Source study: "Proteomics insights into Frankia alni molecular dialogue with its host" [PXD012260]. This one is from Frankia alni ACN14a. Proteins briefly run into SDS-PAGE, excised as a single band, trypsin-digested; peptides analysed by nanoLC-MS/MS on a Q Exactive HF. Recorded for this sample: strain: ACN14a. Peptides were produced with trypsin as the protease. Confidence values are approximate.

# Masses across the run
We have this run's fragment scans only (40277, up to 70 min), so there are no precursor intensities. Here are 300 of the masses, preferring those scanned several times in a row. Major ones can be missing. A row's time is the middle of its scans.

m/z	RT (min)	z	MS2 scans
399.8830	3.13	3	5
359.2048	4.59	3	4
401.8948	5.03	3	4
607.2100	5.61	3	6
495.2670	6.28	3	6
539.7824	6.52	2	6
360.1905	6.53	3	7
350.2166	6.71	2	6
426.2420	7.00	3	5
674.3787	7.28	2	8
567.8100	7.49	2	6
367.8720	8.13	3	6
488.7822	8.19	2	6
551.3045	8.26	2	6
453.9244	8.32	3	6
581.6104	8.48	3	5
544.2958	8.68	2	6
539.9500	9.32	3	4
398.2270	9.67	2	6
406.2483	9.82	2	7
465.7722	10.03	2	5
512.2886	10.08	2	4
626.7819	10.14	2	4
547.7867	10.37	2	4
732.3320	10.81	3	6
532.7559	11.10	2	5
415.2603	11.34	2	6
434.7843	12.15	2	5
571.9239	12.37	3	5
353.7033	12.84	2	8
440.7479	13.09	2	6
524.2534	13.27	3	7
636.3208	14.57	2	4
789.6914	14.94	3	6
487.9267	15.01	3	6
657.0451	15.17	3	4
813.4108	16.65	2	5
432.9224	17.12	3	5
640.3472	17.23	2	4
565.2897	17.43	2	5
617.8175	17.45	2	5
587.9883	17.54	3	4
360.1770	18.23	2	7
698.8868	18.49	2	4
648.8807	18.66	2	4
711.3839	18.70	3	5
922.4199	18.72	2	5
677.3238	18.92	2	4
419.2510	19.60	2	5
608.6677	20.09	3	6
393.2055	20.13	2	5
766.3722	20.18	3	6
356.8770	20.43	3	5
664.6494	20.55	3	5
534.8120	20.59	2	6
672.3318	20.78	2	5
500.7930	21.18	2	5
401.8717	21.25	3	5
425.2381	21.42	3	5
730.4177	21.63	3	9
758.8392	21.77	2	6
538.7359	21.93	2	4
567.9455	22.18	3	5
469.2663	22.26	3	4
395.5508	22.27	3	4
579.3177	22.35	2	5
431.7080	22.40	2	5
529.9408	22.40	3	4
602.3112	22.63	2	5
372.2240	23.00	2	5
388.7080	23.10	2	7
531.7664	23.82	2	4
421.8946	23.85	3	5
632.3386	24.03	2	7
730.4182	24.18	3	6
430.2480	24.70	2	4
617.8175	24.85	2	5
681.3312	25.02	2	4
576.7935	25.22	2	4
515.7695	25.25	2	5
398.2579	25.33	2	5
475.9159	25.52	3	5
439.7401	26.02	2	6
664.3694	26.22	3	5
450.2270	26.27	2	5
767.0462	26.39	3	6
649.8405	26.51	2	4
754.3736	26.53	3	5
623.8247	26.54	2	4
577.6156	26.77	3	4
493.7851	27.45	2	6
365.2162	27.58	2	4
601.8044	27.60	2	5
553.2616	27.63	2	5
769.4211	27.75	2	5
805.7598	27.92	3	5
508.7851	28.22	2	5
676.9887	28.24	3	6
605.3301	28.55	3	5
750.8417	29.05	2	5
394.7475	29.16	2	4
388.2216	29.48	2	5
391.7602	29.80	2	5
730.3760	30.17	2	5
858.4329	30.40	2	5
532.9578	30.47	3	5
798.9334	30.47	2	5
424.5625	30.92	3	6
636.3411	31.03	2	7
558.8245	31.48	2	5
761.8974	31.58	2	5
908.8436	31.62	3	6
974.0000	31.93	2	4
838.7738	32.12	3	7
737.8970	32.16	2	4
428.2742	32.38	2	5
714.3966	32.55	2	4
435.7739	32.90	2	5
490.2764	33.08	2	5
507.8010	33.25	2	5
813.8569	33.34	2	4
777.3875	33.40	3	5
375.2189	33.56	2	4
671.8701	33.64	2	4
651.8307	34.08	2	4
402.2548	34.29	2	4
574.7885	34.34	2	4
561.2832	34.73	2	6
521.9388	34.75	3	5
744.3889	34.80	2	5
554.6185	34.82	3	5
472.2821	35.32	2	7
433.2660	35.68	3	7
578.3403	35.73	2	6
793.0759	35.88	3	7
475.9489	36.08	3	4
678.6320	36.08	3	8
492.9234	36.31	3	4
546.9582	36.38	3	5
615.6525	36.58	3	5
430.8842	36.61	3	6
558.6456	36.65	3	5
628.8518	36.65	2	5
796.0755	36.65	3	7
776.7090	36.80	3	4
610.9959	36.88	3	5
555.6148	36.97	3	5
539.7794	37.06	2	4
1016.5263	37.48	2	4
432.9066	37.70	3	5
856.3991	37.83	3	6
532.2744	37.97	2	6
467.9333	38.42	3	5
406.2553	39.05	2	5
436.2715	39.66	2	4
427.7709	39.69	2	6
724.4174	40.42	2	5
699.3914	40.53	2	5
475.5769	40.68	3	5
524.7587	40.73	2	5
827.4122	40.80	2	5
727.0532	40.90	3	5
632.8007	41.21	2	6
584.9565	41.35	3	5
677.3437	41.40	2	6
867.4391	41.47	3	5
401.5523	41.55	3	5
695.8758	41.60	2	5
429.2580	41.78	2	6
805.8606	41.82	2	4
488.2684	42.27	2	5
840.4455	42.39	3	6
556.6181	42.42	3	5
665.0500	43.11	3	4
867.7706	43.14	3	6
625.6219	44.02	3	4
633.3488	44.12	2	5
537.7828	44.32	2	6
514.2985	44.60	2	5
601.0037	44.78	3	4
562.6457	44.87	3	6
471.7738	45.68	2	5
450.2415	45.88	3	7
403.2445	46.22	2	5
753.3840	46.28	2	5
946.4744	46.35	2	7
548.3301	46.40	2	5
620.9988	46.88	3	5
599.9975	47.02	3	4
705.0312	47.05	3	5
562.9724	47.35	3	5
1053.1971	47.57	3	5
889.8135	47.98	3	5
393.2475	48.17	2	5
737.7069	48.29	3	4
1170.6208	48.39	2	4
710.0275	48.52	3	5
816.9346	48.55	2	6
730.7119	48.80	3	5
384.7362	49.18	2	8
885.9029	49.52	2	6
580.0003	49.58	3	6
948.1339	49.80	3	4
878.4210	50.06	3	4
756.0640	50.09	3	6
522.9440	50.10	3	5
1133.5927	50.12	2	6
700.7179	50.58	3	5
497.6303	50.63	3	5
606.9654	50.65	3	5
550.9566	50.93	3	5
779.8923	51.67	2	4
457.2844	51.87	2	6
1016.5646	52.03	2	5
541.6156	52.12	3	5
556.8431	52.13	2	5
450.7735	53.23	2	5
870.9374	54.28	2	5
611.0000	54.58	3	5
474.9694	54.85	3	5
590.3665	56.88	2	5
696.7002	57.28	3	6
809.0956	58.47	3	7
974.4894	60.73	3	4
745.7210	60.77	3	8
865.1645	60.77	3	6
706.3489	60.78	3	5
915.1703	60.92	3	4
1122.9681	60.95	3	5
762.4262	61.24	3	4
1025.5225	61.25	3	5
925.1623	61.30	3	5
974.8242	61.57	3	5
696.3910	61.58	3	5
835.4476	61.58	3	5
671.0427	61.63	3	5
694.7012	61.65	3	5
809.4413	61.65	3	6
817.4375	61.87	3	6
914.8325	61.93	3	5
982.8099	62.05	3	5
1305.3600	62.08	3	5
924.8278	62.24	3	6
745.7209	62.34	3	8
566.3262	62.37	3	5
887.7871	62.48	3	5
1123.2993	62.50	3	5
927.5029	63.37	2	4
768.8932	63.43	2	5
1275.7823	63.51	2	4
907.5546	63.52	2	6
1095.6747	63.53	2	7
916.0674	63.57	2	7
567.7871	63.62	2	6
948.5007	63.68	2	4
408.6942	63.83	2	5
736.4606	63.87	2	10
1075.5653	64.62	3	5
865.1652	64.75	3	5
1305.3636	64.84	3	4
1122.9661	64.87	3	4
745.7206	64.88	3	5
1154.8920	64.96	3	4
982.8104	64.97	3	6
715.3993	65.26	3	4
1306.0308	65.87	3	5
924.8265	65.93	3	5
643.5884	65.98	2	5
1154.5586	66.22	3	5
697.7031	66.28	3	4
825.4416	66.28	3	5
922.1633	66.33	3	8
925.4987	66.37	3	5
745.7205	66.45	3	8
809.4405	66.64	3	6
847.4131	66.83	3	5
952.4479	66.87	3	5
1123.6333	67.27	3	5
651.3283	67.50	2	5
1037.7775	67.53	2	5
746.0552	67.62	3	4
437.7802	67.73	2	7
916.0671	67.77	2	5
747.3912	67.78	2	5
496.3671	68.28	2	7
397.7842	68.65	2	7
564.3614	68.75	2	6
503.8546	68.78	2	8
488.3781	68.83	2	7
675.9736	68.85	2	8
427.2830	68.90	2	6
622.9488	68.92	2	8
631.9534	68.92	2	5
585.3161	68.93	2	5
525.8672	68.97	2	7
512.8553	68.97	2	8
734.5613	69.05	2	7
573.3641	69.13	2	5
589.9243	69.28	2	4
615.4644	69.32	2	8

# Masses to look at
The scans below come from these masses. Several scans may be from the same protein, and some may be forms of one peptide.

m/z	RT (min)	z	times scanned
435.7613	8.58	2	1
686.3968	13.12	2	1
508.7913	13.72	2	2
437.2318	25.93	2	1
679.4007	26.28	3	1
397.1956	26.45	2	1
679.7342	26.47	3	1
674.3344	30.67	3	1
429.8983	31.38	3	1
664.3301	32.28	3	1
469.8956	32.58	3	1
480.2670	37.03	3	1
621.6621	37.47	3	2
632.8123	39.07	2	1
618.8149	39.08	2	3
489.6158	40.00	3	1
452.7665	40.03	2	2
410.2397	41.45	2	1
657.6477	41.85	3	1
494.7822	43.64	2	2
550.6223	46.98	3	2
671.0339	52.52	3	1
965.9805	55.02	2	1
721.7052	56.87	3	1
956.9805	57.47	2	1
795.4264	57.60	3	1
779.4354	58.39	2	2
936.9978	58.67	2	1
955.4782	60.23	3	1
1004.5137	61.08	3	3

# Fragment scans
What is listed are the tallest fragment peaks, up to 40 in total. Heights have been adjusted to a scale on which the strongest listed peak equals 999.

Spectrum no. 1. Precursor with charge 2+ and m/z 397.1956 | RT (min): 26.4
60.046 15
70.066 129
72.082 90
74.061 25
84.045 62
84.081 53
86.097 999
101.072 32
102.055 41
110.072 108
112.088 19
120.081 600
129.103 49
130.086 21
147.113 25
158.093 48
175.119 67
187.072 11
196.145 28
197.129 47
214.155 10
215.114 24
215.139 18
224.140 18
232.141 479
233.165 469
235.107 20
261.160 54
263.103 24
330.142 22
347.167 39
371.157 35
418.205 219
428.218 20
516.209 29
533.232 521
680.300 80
Potential peptides:
* LFDADGR, 99%
From: Phosphoketolase (FRAAL3470, Q0RK45)
Peak identities:
ion	m/z
Imm-L/I	86.097
Imm-R-NH3	112.088
Imm-F	120.081
y1-NH3	158.093
y1	175.119
int. DA	187.072
y2-NH3	215.114
y2	232.141
a2	233.165
int. FD-CO	235.107
b2	261.160
int. FD	263.103
y3-NH3	330.142
y3	347.167
y4	418.205
y5-NH3	516.209
y5	533.232
y6	680.300

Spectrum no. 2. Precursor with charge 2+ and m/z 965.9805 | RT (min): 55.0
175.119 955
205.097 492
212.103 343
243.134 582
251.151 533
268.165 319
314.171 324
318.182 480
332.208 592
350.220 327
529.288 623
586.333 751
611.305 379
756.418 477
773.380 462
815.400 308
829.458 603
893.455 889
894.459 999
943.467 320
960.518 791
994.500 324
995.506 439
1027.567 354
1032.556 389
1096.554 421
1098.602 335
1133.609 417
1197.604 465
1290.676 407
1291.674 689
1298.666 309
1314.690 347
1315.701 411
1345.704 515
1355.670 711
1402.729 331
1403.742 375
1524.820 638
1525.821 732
Potential peptides:
* GFIEQGTTTTPFDM[+15.9949]LVR picked at isotope +2, 80%
From: Phosphoketolase (FRAAL3470, Q0RK45), if the peptide is right
Peak identities:
ion	m/z
y1	175.119
b2	205.097
b3	318.182
y7-CH4SO	829.458
y7	893.455
y7 M+1	894.459
y8	994.500
y8 M+1	995.506
y12-CH4SO	1290.676
y12-CH4SO M+1	1291.674

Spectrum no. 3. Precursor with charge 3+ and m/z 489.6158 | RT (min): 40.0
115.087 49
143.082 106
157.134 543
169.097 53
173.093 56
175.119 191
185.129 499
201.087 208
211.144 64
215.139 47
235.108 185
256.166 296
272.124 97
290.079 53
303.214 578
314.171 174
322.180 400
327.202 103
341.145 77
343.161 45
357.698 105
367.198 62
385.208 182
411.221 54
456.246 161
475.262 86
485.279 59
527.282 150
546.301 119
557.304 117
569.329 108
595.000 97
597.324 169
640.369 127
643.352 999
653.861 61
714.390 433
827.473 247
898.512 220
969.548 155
Potential peptides:
* LAAELAALAPAGDKR, 99%
From: Phosphoketolase (FRAAL3470, Q0RK45)
Peak identities:
ion	m/z
int. AA-CO	115.087
int. AA	143.082
a2	157.134
int. AP	169.097
int. AE-CO	173.093
y1	175.119
b2	185.129
int. AE	201.087
b3	256.166
int. AAE	272.124
y2	303.214
int. AEL	314.171
y6 2+	322.180
int. AALA	327.202
int. PAGD	341.145
y7 2+	357.698
b4-H2O	367.198
b4	385.208
y4	475.262
y10 2+	485.279
y5	546.301
b6	569.329
b7	640.369
y6	643.352
y7	714.390
y8	827.473
y9	898.512
y10	969.548

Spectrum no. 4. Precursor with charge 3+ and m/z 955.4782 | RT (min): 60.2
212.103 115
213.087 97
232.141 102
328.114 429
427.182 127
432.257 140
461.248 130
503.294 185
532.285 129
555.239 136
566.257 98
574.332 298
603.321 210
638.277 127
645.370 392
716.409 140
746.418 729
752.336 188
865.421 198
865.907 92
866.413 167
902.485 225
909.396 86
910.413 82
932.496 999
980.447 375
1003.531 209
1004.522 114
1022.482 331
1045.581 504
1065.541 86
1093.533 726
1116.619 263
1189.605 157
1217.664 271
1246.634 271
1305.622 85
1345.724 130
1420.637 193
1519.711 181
Potential peptides:
* AEIDHWIDLPDDVQTALWTAAATVGR, 99%
From: Histidine triad (HIT) protein (FRAAL5105, Q0RFJ8)
Peak identities:
ion	m/z
int. PD	213.087
y2	232.141
int. PDD	328.114
int. PDDV	427.182
y4	432.257
y5	503.294
int. PDDVQ	555.239
b5	566.257
y6	574.332
y7	645.370
y8	746.418
b6	752.336
b7	865.421
b15-H2O 2+	865.907
b15-H2O 2+ M+1	866.413
y9	932.496
b8	980.447
y10	1045.581
a9	1065.541
b9	1093.533
y11	1116.619
y12	1217.664
b11	1305.622
y13	1345.724
b12	1420.637
b13	1519.711

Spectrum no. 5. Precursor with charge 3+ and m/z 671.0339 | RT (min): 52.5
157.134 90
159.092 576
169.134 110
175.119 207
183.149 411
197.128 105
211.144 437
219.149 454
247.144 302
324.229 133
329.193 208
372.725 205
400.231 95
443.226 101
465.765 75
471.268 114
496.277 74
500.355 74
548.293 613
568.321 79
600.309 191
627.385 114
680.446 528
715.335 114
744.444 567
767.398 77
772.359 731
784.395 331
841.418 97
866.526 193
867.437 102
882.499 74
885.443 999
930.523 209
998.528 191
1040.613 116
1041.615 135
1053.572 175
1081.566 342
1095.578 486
Potential peptides:
* RPGGTVTDTPVWPM[+15.9949]IVLR, 90%
From: Phosphoketolase (FRAAL3470, Q0RK45)
Peak identities:
ion	m/z
Imm-W	159.092
y1	175.119
y6 2+	372.725
b9 2+	443.226
y7 2+	465.765
y4	500.355
b6	568.321
y6-CH4SO	680.446
y6	744.444
b8	784.395
y7-CH4SO	866.526
b9-H2O	867.437
b9	885.443
y7	930.523
a11	1053.572
b11	1081.566

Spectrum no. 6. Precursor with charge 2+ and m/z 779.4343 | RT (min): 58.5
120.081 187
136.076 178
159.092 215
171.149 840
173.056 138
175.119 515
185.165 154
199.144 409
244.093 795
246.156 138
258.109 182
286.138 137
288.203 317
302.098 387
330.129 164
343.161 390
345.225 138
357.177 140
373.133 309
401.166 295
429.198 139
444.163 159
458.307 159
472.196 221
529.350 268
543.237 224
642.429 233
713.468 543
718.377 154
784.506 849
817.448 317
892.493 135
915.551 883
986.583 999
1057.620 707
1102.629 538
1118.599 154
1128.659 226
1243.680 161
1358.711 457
Potential peptides:
* VVDDAAAMAALALVAR picked at isotope +1, 90%
From: Tryptophan synthase beta chain (trpB, Q0RFY0)
Peak identities:
ion	m/z
a2	171.149
y1	175.119
b2	199.144
y2	246.156
int. DAA	258.109
int. DDA	302.098
int. VDD	330.129
y3	345.225
int. DDAA	373.133
int. VDDA	401.166
b4	429.198
y4	458.307
y5	529.350
y6	642.429
y7	713.468
y8	784.506
y9	915.551
y10	986.583
y11	1057.620
y12	1128.659
y13	1243.680
y14	1358.711

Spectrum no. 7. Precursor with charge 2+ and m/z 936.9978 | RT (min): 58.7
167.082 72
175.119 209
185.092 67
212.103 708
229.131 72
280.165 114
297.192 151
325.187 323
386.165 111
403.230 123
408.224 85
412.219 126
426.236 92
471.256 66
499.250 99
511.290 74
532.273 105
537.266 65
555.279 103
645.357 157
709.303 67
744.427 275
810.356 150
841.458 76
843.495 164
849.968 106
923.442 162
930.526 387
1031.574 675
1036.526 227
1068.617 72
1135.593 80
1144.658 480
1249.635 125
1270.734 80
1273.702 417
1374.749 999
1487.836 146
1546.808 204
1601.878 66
Potential peptides:
* EPVPSLNVLLTSTC[+57.0215]WR picked at isotope +1, 90%
From: Phosphoketolase (FRAAL3470, Q0RK45)
Peak identities:
ion	m/z
y1	175.119
y5	709.303
y6	810.356
y7	923.442
y8	1036.526
y9	1135.593
y10	1249.635
y13	1546.808

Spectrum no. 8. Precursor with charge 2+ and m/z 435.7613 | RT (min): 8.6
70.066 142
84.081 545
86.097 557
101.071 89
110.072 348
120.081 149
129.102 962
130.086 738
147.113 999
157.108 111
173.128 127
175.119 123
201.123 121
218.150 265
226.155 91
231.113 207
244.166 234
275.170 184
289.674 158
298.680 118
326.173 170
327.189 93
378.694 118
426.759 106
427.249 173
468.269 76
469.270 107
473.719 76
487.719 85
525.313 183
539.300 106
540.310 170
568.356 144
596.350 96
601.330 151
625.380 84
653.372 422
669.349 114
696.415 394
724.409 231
Potential peptides:
* RLPASAGAK, 99%
From: YCII-related domain-containing protein (FRAAL5381, Q0REU2)
Peak identities:
ion	m/z
Imm-P	70.066
Imm-K-NH3	84.081
Imm-L/I	86.097
y1-H2O	129.102
y1-NH3	130.086
y1	147.113
y2-NH3	201.123
y2	218.150
y3	275.170
b6-H2O 2+	289.674
b6 2+	298.680
b7 2+	327.189
parent-H2O 2+	426.759
parent-NH3 2+	427.249
b5	525.313
a6	568.356
b6	596.350
y7	601.330
a7	625.380
b7	653.372
a8	696.415
b8	724.409

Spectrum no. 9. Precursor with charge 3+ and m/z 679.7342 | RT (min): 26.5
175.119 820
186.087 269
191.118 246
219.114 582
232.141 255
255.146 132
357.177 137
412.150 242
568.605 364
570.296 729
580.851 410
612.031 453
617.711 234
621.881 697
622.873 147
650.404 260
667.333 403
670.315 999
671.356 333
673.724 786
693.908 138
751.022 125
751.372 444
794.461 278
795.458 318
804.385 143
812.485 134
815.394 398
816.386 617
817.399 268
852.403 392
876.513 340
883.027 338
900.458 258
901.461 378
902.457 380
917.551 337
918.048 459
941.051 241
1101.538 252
Potential peptides:
* ANPLLREPLRPEHIKPR picked at isotope +1, 80%
From: Phosphoketolase (FRAAL3470, Q0RK45), if the peptide is right
Peak identities:
ion	m/z
y1	175.119
b2	186.087
a3	255.146
b10 2+	580.851
y15 3+	617.711
y10 2+	621.881
y5	650.404
parent-NH3 3+	673.724
b12 2+	693.908
b7	794.461
b7 M+1	795.458
y13-NH3 2+	812.485
y7	876.513
b15 2+	883.027
y15-NH3 2+	917.551
y15-NH3 2+ M+1	918.048

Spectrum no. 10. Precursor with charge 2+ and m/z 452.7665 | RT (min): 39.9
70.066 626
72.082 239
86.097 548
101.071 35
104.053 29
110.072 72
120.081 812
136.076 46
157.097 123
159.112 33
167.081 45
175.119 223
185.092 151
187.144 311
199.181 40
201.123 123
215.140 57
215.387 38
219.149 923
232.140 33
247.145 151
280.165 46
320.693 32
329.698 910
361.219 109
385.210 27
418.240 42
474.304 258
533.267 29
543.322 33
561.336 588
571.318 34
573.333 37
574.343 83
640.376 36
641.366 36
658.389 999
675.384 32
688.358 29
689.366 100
Potential peptides:
* FVPSLSVR, 99%
From: Phosphoketolase (FRAAL3470, Q0RK45)
Peak identities:
ion	m/z
Imm-P	70.066
Imm-V	72.082
Imm-L/I	86.097
Imm-F	120.081
int. PS-CO	157.097
int. PS-H2O	167.081
y1	175.119
int. PS	185.092
int. SL	201.123
a2	219.149
b2	247.145
y6-H2O 2+	320.693
y6 2+	329.698
y3	361.219
int. PSLS	385.210
y4	474.304
y5-H2O	543.322
y5	561.336
y6-H2O	640.376
y6-NH3	641.366
y6	658.389

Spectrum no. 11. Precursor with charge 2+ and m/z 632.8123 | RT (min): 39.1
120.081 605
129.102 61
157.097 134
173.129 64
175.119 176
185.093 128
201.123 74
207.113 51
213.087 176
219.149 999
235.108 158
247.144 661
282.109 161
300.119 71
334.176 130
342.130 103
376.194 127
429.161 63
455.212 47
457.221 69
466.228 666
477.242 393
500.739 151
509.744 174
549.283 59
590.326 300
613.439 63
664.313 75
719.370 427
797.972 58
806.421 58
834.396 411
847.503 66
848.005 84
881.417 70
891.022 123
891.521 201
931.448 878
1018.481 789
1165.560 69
Potential peptides:
* VFSPDELTSNR, 99%
From: Phosphoketolase (FRAAL3470, Q0RK45)
Peak identities:
ion	m/z
Imm-F	120.081
int. SP-CO	157.097
y1	175.119
int. SP	185.093
int. FS-CO	207.113
int. PD	213.087
a2	219.149
int. FS	235.108
b2	247.144
int. SPD-H2O	282.109
int. SPD	300.119
b3	334.176
int. PDE	342.130
y3	376.194
int. SPDE	429.161
int. PDEL	455.212
y8-H2O 2+	457.221
y8 2+	466.228
y4	477.242
y9-H2O 2+	500.739
y9 2+	509.744
y5	590.326
y6	719.370
y7	834.396
y8	931.448
y9	1018.481
y10	1165.560

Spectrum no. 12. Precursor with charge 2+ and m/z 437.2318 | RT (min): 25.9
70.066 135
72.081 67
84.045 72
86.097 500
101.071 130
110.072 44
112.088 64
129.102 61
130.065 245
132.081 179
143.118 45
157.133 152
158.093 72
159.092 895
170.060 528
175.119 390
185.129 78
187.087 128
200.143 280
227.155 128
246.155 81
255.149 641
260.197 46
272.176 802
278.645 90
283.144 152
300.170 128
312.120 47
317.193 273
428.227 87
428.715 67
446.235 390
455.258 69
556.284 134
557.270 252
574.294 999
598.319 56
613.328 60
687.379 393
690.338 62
Potential peptides:
* WLQEAAR, 99%
From: Phosphoketolase (FRAAL3470, Q0RK45)
Peak identities:
ion	m/z
Imm-E-H2O	84.045
Imm-L/I	86.097
Imm-Q	101.071
Imm-R-NH3	112.088
y1-NH3	158.093
Imm-W	159.092
y1	175.119
y2	246.155
a2	272.176
y5-H2O 2+	278.645
b2	300.170
y3	317.193
b3	428.227
parent-NH3 2+	428.715
y4	446.235
y5-H2O	556.284
b4	557.270
y5	574.294
y6	687.379

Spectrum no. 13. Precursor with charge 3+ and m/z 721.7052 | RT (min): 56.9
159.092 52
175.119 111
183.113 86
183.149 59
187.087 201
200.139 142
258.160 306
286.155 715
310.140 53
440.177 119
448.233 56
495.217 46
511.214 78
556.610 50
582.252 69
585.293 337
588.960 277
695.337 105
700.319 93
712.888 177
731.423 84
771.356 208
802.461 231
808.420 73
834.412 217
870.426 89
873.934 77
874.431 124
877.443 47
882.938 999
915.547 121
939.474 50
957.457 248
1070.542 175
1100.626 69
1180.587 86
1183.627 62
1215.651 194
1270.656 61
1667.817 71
Potential peptides:
* VWLPPDANSLLSVADHC[+57.0215]LR, 99%
From: Phosphoketolase (FRAAL3470, Q0RK45)
Peak identities:
ion	m/z
Imm-W	159.092
y1	175.119
a2	258.160
b2	286.155
int. PPD	310.140
y3	448.233
int. PPDAN	495.217
int. PPDANS	582.252
y4	585.293
y16 3+	588.960
y5	700.319
y6	771.356
y15 2+	834.412
y7	870.426
y16-H2O 2+	873.934
y16-NH3 2+	874.431
y16 2+	882.938
y17 2+	939.474
y8	957.457
y9	1070.542
y10	1183.627
y11	1270.656
y15	1667.817

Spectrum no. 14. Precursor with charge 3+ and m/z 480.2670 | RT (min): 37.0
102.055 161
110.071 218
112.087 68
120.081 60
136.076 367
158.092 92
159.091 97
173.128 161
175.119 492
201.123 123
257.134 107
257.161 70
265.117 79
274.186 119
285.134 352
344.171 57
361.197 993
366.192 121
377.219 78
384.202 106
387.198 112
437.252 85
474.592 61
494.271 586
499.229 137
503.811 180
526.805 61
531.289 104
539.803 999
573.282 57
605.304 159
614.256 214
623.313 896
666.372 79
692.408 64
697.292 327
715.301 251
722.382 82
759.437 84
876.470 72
Potential peptides:
* RTEPLRLPDWR, 99%
From: Phosphoketolase (FRAAL3470, Q0RK45)
Peak identities:
ion	m/z
Imm-E	102.055
Imm-R-NH3	112.087
y1-NH3	158.092
Imm-W	159.091
y1	175.119
y2-NH3	344.171
y2	361.197
b6 2+	377.219
b3	387.198
parent-NH3 3+	474.592
y8 2+	526.805
b9-NH3 2+	531.289
b9 2+	539.803
y4	573.282
int. PLRLPD	692.408

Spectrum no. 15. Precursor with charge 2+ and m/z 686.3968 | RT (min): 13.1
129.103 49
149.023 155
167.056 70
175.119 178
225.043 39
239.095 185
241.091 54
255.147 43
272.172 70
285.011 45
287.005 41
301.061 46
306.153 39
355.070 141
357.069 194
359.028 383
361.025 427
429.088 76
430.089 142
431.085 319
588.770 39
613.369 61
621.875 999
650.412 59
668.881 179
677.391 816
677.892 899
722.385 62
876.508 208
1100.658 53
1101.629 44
Potential peptides:
* EPLRPEHIKPR, 99%
From: Phosphoketolase (FRAAL3470, Q0RK45)
Peak identities:
ion	m/z
y1	175.119
y2-NH3	255.147
y2	272.172
y10-NH3 2+	613.369
y10 2+	621.875
y5	650.412
parent-H2O 2+	677.391
parent-H2O 2+ M+1	677.892
b6	722.385
y7	876.508

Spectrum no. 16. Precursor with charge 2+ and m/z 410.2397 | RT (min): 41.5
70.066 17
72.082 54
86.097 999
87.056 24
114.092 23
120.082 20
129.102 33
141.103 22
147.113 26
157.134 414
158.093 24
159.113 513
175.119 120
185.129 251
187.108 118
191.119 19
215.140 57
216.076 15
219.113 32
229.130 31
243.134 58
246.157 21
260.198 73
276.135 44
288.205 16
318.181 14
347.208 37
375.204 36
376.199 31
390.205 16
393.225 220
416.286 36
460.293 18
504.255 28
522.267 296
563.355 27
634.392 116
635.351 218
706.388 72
Potential peptides:
* LAIEFAR, 99%
From: Phosphoketolase (FRAAL3470, Q0RK45)
Peak identities:
ion	m/z
Imm-L/I	86.097
Imm-F	120.082
a2	157.134
y1-NH3	158.093
y1	175.119
b2	185.129
int. FA-CO	191.119
int. IE-CO	215.140
int. FA	219.113
y2-NH3	229.130
int. IE	243.134
y2	246.157
y5 2+	318.181
y3-NH3	376.199
int. IEF	390.205
y3	393.225
y4-H2O	504.255
y4	522.267
y5	635.351
y6	706.388

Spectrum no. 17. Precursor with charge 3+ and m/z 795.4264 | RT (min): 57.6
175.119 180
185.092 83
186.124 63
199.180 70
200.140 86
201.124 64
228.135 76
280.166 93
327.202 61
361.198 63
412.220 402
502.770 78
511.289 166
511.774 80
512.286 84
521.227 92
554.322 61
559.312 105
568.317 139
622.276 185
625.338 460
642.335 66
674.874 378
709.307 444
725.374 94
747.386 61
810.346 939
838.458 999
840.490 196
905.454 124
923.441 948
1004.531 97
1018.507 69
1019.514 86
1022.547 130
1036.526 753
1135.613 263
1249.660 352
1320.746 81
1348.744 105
Potential peptides:
* LGWREPVPSLNVLLTSTC[+57.0215]WR, 99%
From: Phosphoketolase (FRAAL3470, Q0RK45)
Peak identities:
ion	m/z
y1	175.119
int. PS	185.092
int. LN-CO	200.140
int. SL	201.124
int. LN	228.135
int. LNV	327.202
y2	361.198
int. PSLN	412.220
b9-H2O 2+	502.770
int. PSLNV	511.289
b9 2+	511.774
y3	521.227
b10-H2O 2+	559.312
b10 2+	568.317
y4	622.276
b11 2+	625.338
b5	642.335
b12 2+	674.874
y5	709.307
y12 2+	725.374
y6	810.346
b7	838.458
y7	923.441
b9-H2O	1004.531
y8-H2O	1018.507
y8-H2O M+1	1019.514
b9	1022.547
y8	1036.526
b10	1135.613
b11	1249.660
a12	1320.746
b12	1348.744

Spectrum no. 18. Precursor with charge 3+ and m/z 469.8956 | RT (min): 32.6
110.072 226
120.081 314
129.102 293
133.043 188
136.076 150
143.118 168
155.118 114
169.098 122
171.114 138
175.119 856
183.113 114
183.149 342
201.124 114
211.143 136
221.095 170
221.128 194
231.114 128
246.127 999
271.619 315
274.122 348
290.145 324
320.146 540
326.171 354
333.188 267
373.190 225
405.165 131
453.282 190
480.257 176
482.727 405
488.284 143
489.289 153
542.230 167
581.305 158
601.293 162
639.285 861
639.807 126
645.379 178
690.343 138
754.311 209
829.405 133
Potential peptides:
* C[+57.0215]LVAPIDPHDDR, 99%
From: Phosphoketolase (FRAAL3470, Q0RK45)
Peak identities:
ion	m/z
Imm-H	110.072
a1	133.043
int. VA-CO	143.118
int. AP	169.098
int. VA	171.114
y1	175.119
int. PI-CO	183.149
int. PI	211.143
a2	246.127
y4 2+	271.619
b2	274.122
y2	290.145
y5 2+	320.146
int. PID	326.171
b3	373.190
y8 2+	482.727
y4	542.230
y5	639.285
y6	754.311
Probably co-isolated: ISREDLDTFSAR, charge 3, m/z 470.57; its peaks: b2 201.124, y3 333.188, y4 480.257, y5 581.305, b5 601.293, b7 829.405

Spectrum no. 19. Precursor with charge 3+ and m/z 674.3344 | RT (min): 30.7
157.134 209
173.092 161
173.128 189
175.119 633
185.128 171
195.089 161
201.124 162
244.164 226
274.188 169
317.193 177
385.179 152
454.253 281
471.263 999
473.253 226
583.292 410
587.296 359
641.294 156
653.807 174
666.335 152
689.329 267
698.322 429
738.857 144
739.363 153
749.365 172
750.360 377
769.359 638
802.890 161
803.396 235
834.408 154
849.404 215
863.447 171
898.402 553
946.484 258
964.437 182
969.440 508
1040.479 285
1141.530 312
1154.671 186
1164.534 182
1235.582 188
Potential peptides:
* QPHLQYLTAAEADEHAAR, 99%
From: Phosphoketolase (FRAAL3470, Q0RK45)
Peak identities:
ion	m/z
int. TA	173.092
y1	175.119
y3	317.193
y7 2+	385.179
y4	454.253
y5	583.292
b5-NH3	587.296
y6	698.322
b6-H2O	749.365
b6-NH3	750.360
y7	769.359
b7-NH3	863.447
y8	898.402
y9	969.440
y10	1040.479
y11	1141.530

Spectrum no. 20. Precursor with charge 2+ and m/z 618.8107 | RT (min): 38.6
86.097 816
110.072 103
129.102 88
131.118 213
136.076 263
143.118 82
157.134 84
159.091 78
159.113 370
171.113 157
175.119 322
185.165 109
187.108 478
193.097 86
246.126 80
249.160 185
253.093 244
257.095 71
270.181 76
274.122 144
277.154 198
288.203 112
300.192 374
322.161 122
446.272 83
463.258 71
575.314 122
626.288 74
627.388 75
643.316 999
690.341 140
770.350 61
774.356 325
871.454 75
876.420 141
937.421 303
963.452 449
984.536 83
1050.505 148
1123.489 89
Potential peptides:
* DHLEDLPEIR, 85%
From: Phosphoketolase (FRAAL3470, Q0RK45)
Peak identities:
ion	m/z
Imm-L/I	86.097
Imm-H	110.072
y1	175.119
b2	253.093
y2	288.203
y5	627.388
y7	871.454
y8	984.536
Probably co-isolated: IC[+57.0215]SWDETGLR, charge 2, m/z 618.79; its peaks: b2 274.122, y4 446.272, y5 575.314, y6 690.341, y7 876.420, y8 963.452, y9 1123.489

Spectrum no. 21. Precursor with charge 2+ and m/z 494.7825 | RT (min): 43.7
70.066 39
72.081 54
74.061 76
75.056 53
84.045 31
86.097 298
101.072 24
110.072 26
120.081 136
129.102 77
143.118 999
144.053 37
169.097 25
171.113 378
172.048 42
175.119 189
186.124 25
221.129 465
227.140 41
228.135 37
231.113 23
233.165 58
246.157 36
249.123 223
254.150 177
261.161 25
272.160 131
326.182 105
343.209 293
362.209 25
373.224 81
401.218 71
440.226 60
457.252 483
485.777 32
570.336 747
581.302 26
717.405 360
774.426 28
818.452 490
Potential peptides:
* GITFLNPAR, 99%
From: Phosphoketolase (FRAAL3470, Q0RK45)
Peak identities:
ion	m/z
Imm-P	70.066
Imm-T	74.061
Imm-L/I	86.097
Imm-F	120.081
a2	143.118
int. PA	169.097
b2	171.113
y1	175.119
int. TF-CO	221.129
int. LN	228.135
int. TF-H2O	231.113
int. FL-CO	233.165
y2	246.157
int. TF	249.123
b3-H2O	254.150
int. FL	261.161
b3	272.160
y3-NH3	326.182
y3	343.209
int. ITF	362.209
b4-H2O	401.218
y4-NH3	440.226
y4	457.252
parent-H2O 2+	485.777
y5	570.336
y6	717.405
y7	818.452

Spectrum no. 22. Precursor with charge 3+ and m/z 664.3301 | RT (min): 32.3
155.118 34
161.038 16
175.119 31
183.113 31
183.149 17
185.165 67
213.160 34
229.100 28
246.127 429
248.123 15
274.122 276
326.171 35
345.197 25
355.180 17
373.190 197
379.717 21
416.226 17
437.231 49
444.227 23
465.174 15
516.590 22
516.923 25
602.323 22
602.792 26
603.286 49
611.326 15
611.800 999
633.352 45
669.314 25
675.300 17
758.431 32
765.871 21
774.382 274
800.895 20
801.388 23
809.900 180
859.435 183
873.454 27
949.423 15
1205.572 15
Compared with scan 18, this peptide measures about 583.30 Da heavier. The peaks in common include scan 18's b2, b3 and y1. Shifted by that mass, divided by the ion's charge: that scan's y2 to 873.454 (y8 here), y5 2+ to 611.800 (y11 2+ here), y8 2+ to 774.382 (y14 2+ here).
Potential peptides:
* C[+57.0215]LVAPIDPHDDRVSPSGR, 99%
From: Phosphoketolase (FRAAL3470, Q0RK45)
Peak identities:
ion	m/z
y1	175.119
int. LV-CO	185.165
int. LV	213.160
a2	246.127
b2	274.122
int. PID	326.171
a3	345.197
b3-H2O	355.180
b3	373.190
y7 2+	379.717
y4	416.226
y8 2+	437.231
b4	444.227
int. DPHD	465.174
y6	602.323
y11-H2O 2+	602.792
y11-NH3 2+	603.286
y11 2+	611.800
y12 2+	669.314
y7	758.431
y14-NH3 2+	765.871
y14 2+	774.382
y15-H2O 2+	800.895
y15-NH3 2+	801.388
y15 2+	809.900
y16 2+	859.435
y8	873.454
y11-NH3	1205.572

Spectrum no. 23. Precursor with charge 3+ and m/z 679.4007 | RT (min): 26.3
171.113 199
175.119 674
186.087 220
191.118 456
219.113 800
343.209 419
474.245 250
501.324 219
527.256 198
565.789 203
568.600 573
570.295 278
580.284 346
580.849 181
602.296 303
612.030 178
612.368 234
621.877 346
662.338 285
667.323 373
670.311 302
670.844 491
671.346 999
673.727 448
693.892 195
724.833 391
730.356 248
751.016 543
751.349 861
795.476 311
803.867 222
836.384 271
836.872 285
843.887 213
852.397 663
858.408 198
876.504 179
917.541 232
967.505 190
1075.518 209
Relative to scan 15, this peptide measures about 664.40 Da heavier. Shared peaks include scan 15's y1, y7 and y10 2+.
Potential peptides:
* ANPLLREPLRPEHIKPR, 90%
From: Phosphoketolase (FRAAL3470, Q0RK45)
Peak identities:
ion	m/z
y1	175.119
b2	186.087
b10 2+	580.849
y10 2+	621.877
parent-NH3 3+	673.727
b12 2+	693.892
y7	876.504
y15-NH3 2+	917.541

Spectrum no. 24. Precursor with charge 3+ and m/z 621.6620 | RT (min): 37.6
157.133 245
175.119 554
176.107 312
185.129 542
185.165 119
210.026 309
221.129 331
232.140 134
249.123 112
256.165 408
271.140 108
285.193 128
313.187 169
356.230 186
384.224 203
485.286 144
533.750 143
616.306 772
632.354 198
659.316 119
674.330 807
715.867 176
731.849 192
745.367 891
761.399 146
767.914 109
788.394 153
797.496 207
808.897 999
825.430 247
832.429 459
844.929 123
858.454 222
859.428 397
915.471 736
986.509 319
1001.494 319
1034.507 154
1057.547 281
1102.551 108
Potential peptides:
* GRDSYETTRPLGELLR, 90%
From: Phosphoketolase (FRAAL3470, Q0RK45)
Peak identities:
ion	m/z
y1	175.119
b9 2+	533.750
b13 2+	731.849
y13 2+	767.914
b14 2+	788.394
y7	797.496
y14 2+	825.430
b15 2+	844.929

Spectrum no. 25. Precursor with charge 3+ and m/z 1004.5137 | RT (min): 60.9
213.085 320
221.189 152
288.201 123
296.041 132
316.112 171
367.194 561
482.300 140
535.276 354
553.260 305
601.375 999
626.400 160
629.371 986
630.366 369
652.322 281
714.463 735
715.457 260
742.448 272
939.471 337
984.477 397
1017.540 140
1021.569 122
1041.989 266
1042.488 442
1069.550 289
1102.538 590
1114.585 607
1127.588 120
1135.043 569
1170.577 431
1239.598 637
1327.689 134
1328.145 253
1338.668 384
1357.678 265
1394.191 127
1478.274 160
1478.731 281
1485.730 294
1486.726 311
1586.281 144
Potential peptides: unassigned

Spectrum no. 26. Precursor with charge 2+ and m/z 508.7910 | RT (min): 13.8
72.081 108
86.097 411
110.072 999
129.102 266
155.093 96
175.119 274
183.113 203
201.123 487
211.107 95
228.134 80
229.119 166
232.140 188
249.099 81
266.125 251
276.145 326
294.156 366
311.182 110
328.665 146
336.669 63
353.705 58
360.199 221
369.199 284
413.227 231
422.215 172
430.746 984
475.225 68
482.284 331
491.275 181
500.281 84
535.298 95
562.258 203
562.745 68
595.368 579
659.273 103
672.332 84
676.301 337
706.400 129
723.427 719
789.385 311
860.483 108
Potential peptides:
* GVHQLLHGR, 99%
From: Phosphoketolase (FRAAL3470, Q0RK45)
Peak identities:
ion	m/z
Imm-V	72.081
Imm-L/I	86.097
Imm-H	110.072
a2	129.102
y1	175.119
y2	232.140
int. HQ	266.125
b3-H2O	276.145
b3	294.156
y6-NH3 2+	353.705
y3	369.199
b4	422.215
y7 2+	430.746
y4	482.284
parent-NH3 2+	500.281
b5	535.298
y5	595.368
y6-NH3	706.400
y6	723.427
y7	860.483
Probably co-isolated: EVLNSDGQR, charge 2, m/z 509.25; its peaks: b2 229.119, y3 360.199, y4 475.225, y5 562.258, y6 676.301, y7 789.385

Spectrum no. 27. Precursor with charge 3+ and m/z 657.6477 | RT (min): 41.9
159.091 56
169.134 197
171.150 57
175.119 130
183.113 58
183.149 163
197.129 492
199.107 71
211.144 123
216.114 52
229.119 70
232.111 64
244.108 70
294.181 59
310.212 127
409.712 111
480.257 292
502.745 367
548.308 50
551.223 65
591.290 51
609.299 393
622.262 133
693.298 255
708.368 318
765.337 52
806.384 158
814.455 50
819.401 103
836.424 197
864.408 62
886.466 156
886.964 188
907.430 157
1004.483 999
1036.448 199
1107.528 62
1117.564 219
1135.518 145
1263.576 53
Potential peptides:
* GWTGPHEVDGVQVEGTFR, 99%
From: Phosphoketolase (FRAAL3470, Q0RK45)
Peak identities:
ion	m/z
Imm-W	159.091
y1	175.119
a2	216.114
b2	244.108
y7-H2O 2+	409.712
y4	480.257
y5-H2O	591.290
y5	609.299
y6	708.368
b7	765.337
y7-NH3	819.401
y7	836.424
b8	864.408
b10	1036.448
a11	1107.528
b11	1135.518
b12	1263.576

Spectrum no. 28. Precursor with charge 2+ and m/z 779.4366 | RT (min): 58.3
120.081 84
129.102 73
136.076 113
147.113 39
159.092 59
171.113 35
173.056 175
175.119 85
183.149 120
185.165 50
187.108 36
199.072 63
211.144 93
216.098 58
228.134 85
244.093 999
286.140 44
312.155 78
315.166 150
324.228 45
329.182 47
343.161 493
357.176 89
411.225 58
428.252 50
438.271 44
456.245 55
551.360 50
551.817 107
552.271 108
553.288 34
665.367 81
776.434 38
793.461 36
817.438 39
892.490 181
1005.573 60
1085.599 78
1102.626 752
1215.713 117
Potential peptides:
* DGAVLPILNLNQYK, 99%
From: Phosphoketolase (FRAAL3470, Q0RK45)
Peak identities:
ion	m/z
y1-H2O	129.102
Imm-Y	136.076
y1	147.113
int. AV	171.113
b2	173.056
int. LP-CO	183.149
int. LP	211.144
a3	216.098
int. LN	228.134
b3	244.093
a4	315.166
int. LPI	324.228
b4	343.161
a5	428.252
int. PILN	438.271
b5	456.245
int. PILNL	551.360
y9 2+	551.817
y5	665.367
y7	892.490
y8	1005.573
y9-NH3	1085.599
y9	1102.626
y10	1215.713

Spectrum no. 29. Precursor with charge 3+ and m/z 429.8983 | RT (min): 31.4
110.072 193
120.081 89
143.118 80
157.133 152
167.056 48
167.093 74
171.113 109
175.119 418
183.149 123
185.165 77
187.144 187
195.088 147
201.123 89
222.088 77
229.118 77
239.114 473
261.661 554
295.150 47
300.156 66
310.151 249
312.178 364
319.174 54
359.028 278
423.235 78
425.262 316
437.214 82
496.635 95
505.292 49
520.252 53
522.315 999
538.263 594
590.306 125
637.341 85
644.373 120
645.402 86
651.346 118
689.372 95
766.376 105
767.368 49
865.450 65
Potential peptides:
* THALDIDPLHR, 99%
From: Phosphoketolase (FRAAL3470, Q0RK45)
Peak identities:
ion	m/z
Imm-H	110.072
y1	175.119
int. LD-CO	201.123
int. LD	229.118
b2	239.114
y4 2+	261.661
y2-NH3	295.150
int. ALD	300.156
b3	310.151
y2	312.178
y5 2+	319.174
b4	423.235
y3	425.262
int. HALD	437.214
y4-NH3	505.292
b5-H2O	520.252
y4	522.315
b5	538.263
y5	637.341
b6	651.346
b7	766.376
y7	865.450

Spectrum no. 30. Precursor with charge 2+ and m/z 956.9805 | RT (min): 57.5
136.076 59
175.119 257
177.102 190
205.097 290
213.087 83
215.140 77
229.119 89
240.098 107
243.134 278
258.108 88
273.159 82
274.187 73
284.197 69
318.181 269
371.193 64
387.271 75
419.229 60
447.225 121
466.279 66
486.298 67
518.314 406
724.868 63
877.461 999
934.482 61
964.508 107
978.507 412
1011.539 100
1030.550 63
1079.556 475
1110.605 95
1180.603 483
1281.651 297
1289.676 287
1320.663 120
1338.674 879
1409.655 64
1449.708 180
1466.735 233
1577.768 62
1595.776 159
Potential peptides:
* GFIEQGTTTTPFDMLVR, 99%
From: Phosphoketolase (FRAAL3470, Q0RK45)
Peak identities:
ion	m/z
y1	175.119
a2	177.102
b2	205.097
int. IE-CO	215.140
int. EQ-H2O	240.098
int. IE	243.134
int. EQ	258.108
y2	274.187
b3	318.181
int. IEQ	371.193
y3	387.271
a4	419.229
b4	447.225
y4	518.314
y13-H2O 2+	724.868
y7	877.461
y8	978.507
y9	1079.556
y10	1180.603
y11	1281.651
y12-H2O	1320.663
y12	1338.674
y13-NH3	1449.708
y13	1466.735
y14-H2O	1577.768
y14	1595.776

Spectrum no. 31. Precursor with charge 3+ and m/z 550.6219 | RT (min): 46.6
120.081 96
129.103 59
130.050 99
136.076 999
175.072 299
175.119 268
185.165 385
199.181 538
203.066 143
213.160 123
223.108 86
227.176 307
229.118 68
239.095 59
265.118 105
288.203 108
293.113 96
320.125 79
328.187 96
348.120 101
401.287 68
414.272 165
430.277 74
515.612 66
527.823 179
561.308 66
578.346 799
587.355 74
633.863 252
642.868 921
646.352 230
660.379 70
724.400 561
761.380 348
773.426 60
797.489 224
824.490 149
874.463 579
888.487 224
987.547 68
Potential peptides:
* DSYETTRPLGELLR, 99%
From: Phosphoketolase (FRAAL3470, Q0RK45)
Peak identities:
ion	m/z
Imm-Y	136.076
a2	175.072
y1	175.119
int. LL-CO	199.181
b2	203.066
int. LL	227.176
int. YE-CO	265.118
y2	288.203
int. YE	293.113
b3-H2O	348.120
y3	401.287
y9 2+	527.823
y10 2+	578.346
y5	587.355
y11-H2O 2+	633.863
y11 2+	642.868
y12 2+	724.400
y7	797.489
Probably co-isolated: VIDLVM[+15.9949]PIGK, charge 2, m/z 550.82; its peaks: b2 213.160, b3 328.187, y4 414.272, y5 561.308, y6 660.379, y8 888.487

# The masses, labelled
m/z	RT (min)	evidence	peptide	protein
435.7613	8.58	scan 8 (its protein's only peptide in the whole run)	RLPASAGAK	YCII-related domain-containing protein (Q0REU2) (rests on one peptide)
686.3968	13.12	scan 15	EPLRPEHIKPR	Phosphoketolase (Q0RK45)
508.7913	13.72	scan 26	GVHQLLHGR	Phosphoketolase (Q0RK45)
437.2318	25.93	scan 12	WLQEAAR	Phosphoketolase (Q0RK45)
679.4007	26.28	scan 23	ANPLLREPLRPEHIKPR	Phosphoketolase (Q0RK45)
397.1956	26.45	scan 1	LFDADGR	Phosphoketolase (Q0RK45)
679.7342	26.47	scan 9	ANPLLREPLRPEHIKPR picked at isotope +1 (uncertain)	Phosphoketolase (Q0RK45), if the peptide is right
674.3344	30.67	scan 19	QPHLQYLTAAEADEHAAR	Phosphoketolase (Q0RK45)
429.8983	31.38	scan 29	THALDIDPLHR	Phosphoketolase (Q0RK45)
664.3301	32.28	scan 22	C[+57.0215]LVAPIDPHDDRVSPSGR	Phosphoketolase (Q0RK45)
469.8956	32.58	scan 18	C[+57.0215]LVAPIDPHDDR	Phosphoketolase (Q0RK45)
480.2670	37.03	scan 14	RTEPLRLPDWR	Phosphoketolase (Q0RK45)
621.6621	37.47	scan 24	GRDSYETTRPLGELLR	Phosphoketolase (Q0RK45)
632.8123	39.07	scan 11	VFSPDELTSNR	Phosphoketolase (Q0RK45)
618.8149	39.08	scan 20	DHLEDLPEIR	Phosphoketolase (Q0RK45)
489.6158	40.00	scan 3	LAAELAALAPAGDKR	Phosphoketolase (Q0RK45)
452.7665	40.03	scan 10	FVPSLSVR	Phosphoketolase (Q0RK45)
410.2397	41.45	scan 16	LAIEFAR	Phosphoketolase (Q0RK45)
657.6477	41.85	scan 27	GWTGPHEVDGVQVEGTFR	Phosphoketolase (Q0RK45)
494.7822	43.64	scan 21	GITFLNPAR	Phosphoketolase (Q0RK45)
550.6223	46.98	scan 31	DSYETTRPLGELLR	Phosphoketolase (Q0RK45)
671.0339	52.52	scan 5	RPGGTVTDTPVWPM[+15.9949]IVLR	Phosphoketolase (Q0RK45)
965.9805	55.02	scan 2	GFIEQGTTTTPFDM[+15.9949]LVR picked at isotope +2 (uncertain)	Phosphoketolase (Q0RK45), if the peptide is right
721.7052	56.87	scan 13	VWLPPDANSLLSVADHC[+57.0215]LR	Phosphoketolase (Q0RK45)
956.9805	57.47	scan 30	GFIEQGTTTTPFDMLVR	Phosphoketolase (Q0RK45)
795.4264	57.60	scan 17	LGWREPVPSLNVLLTSTC[+57.0215]WR	Phosphoketolase (Q0RK45)
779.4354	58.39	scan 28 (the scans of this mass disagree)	DGAVLPILNLNQYK	Phosphoketolase (Q0RK45)
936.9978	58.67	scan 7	EPVPSLNVLLTSTC[+57.0215]WR picked at isotope +1	Phosphoketolase (Q0RK45)
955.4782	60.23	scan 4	AEIDHWIDLPDDVQTALWTAAATVGR	Histidine triad (HIT) protein (Q0RFJ8)
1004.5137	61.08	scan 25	unassigned	-

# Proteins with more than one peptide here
- Scans 1, 3, 5, 7, 10, 11, 12, 13, 14, 15, 16, 17, 18, 19, 20, 21, 22, 23, 24, 26, 27, 28, 29, 30 and 31: 25 peptides of Phosphoketolase (FRAAL3470, Q0RK45). These scans cover residues 55-71, 207-229, 290-307, 311-328, 359-380, 392-429, 441-451, 462-479, 525-551, 578-596, 609-626, 669-676, 721-729, 739-755, 766-772 and 798-807 of its 822 residues. Scans 2 and 9 may belong here too.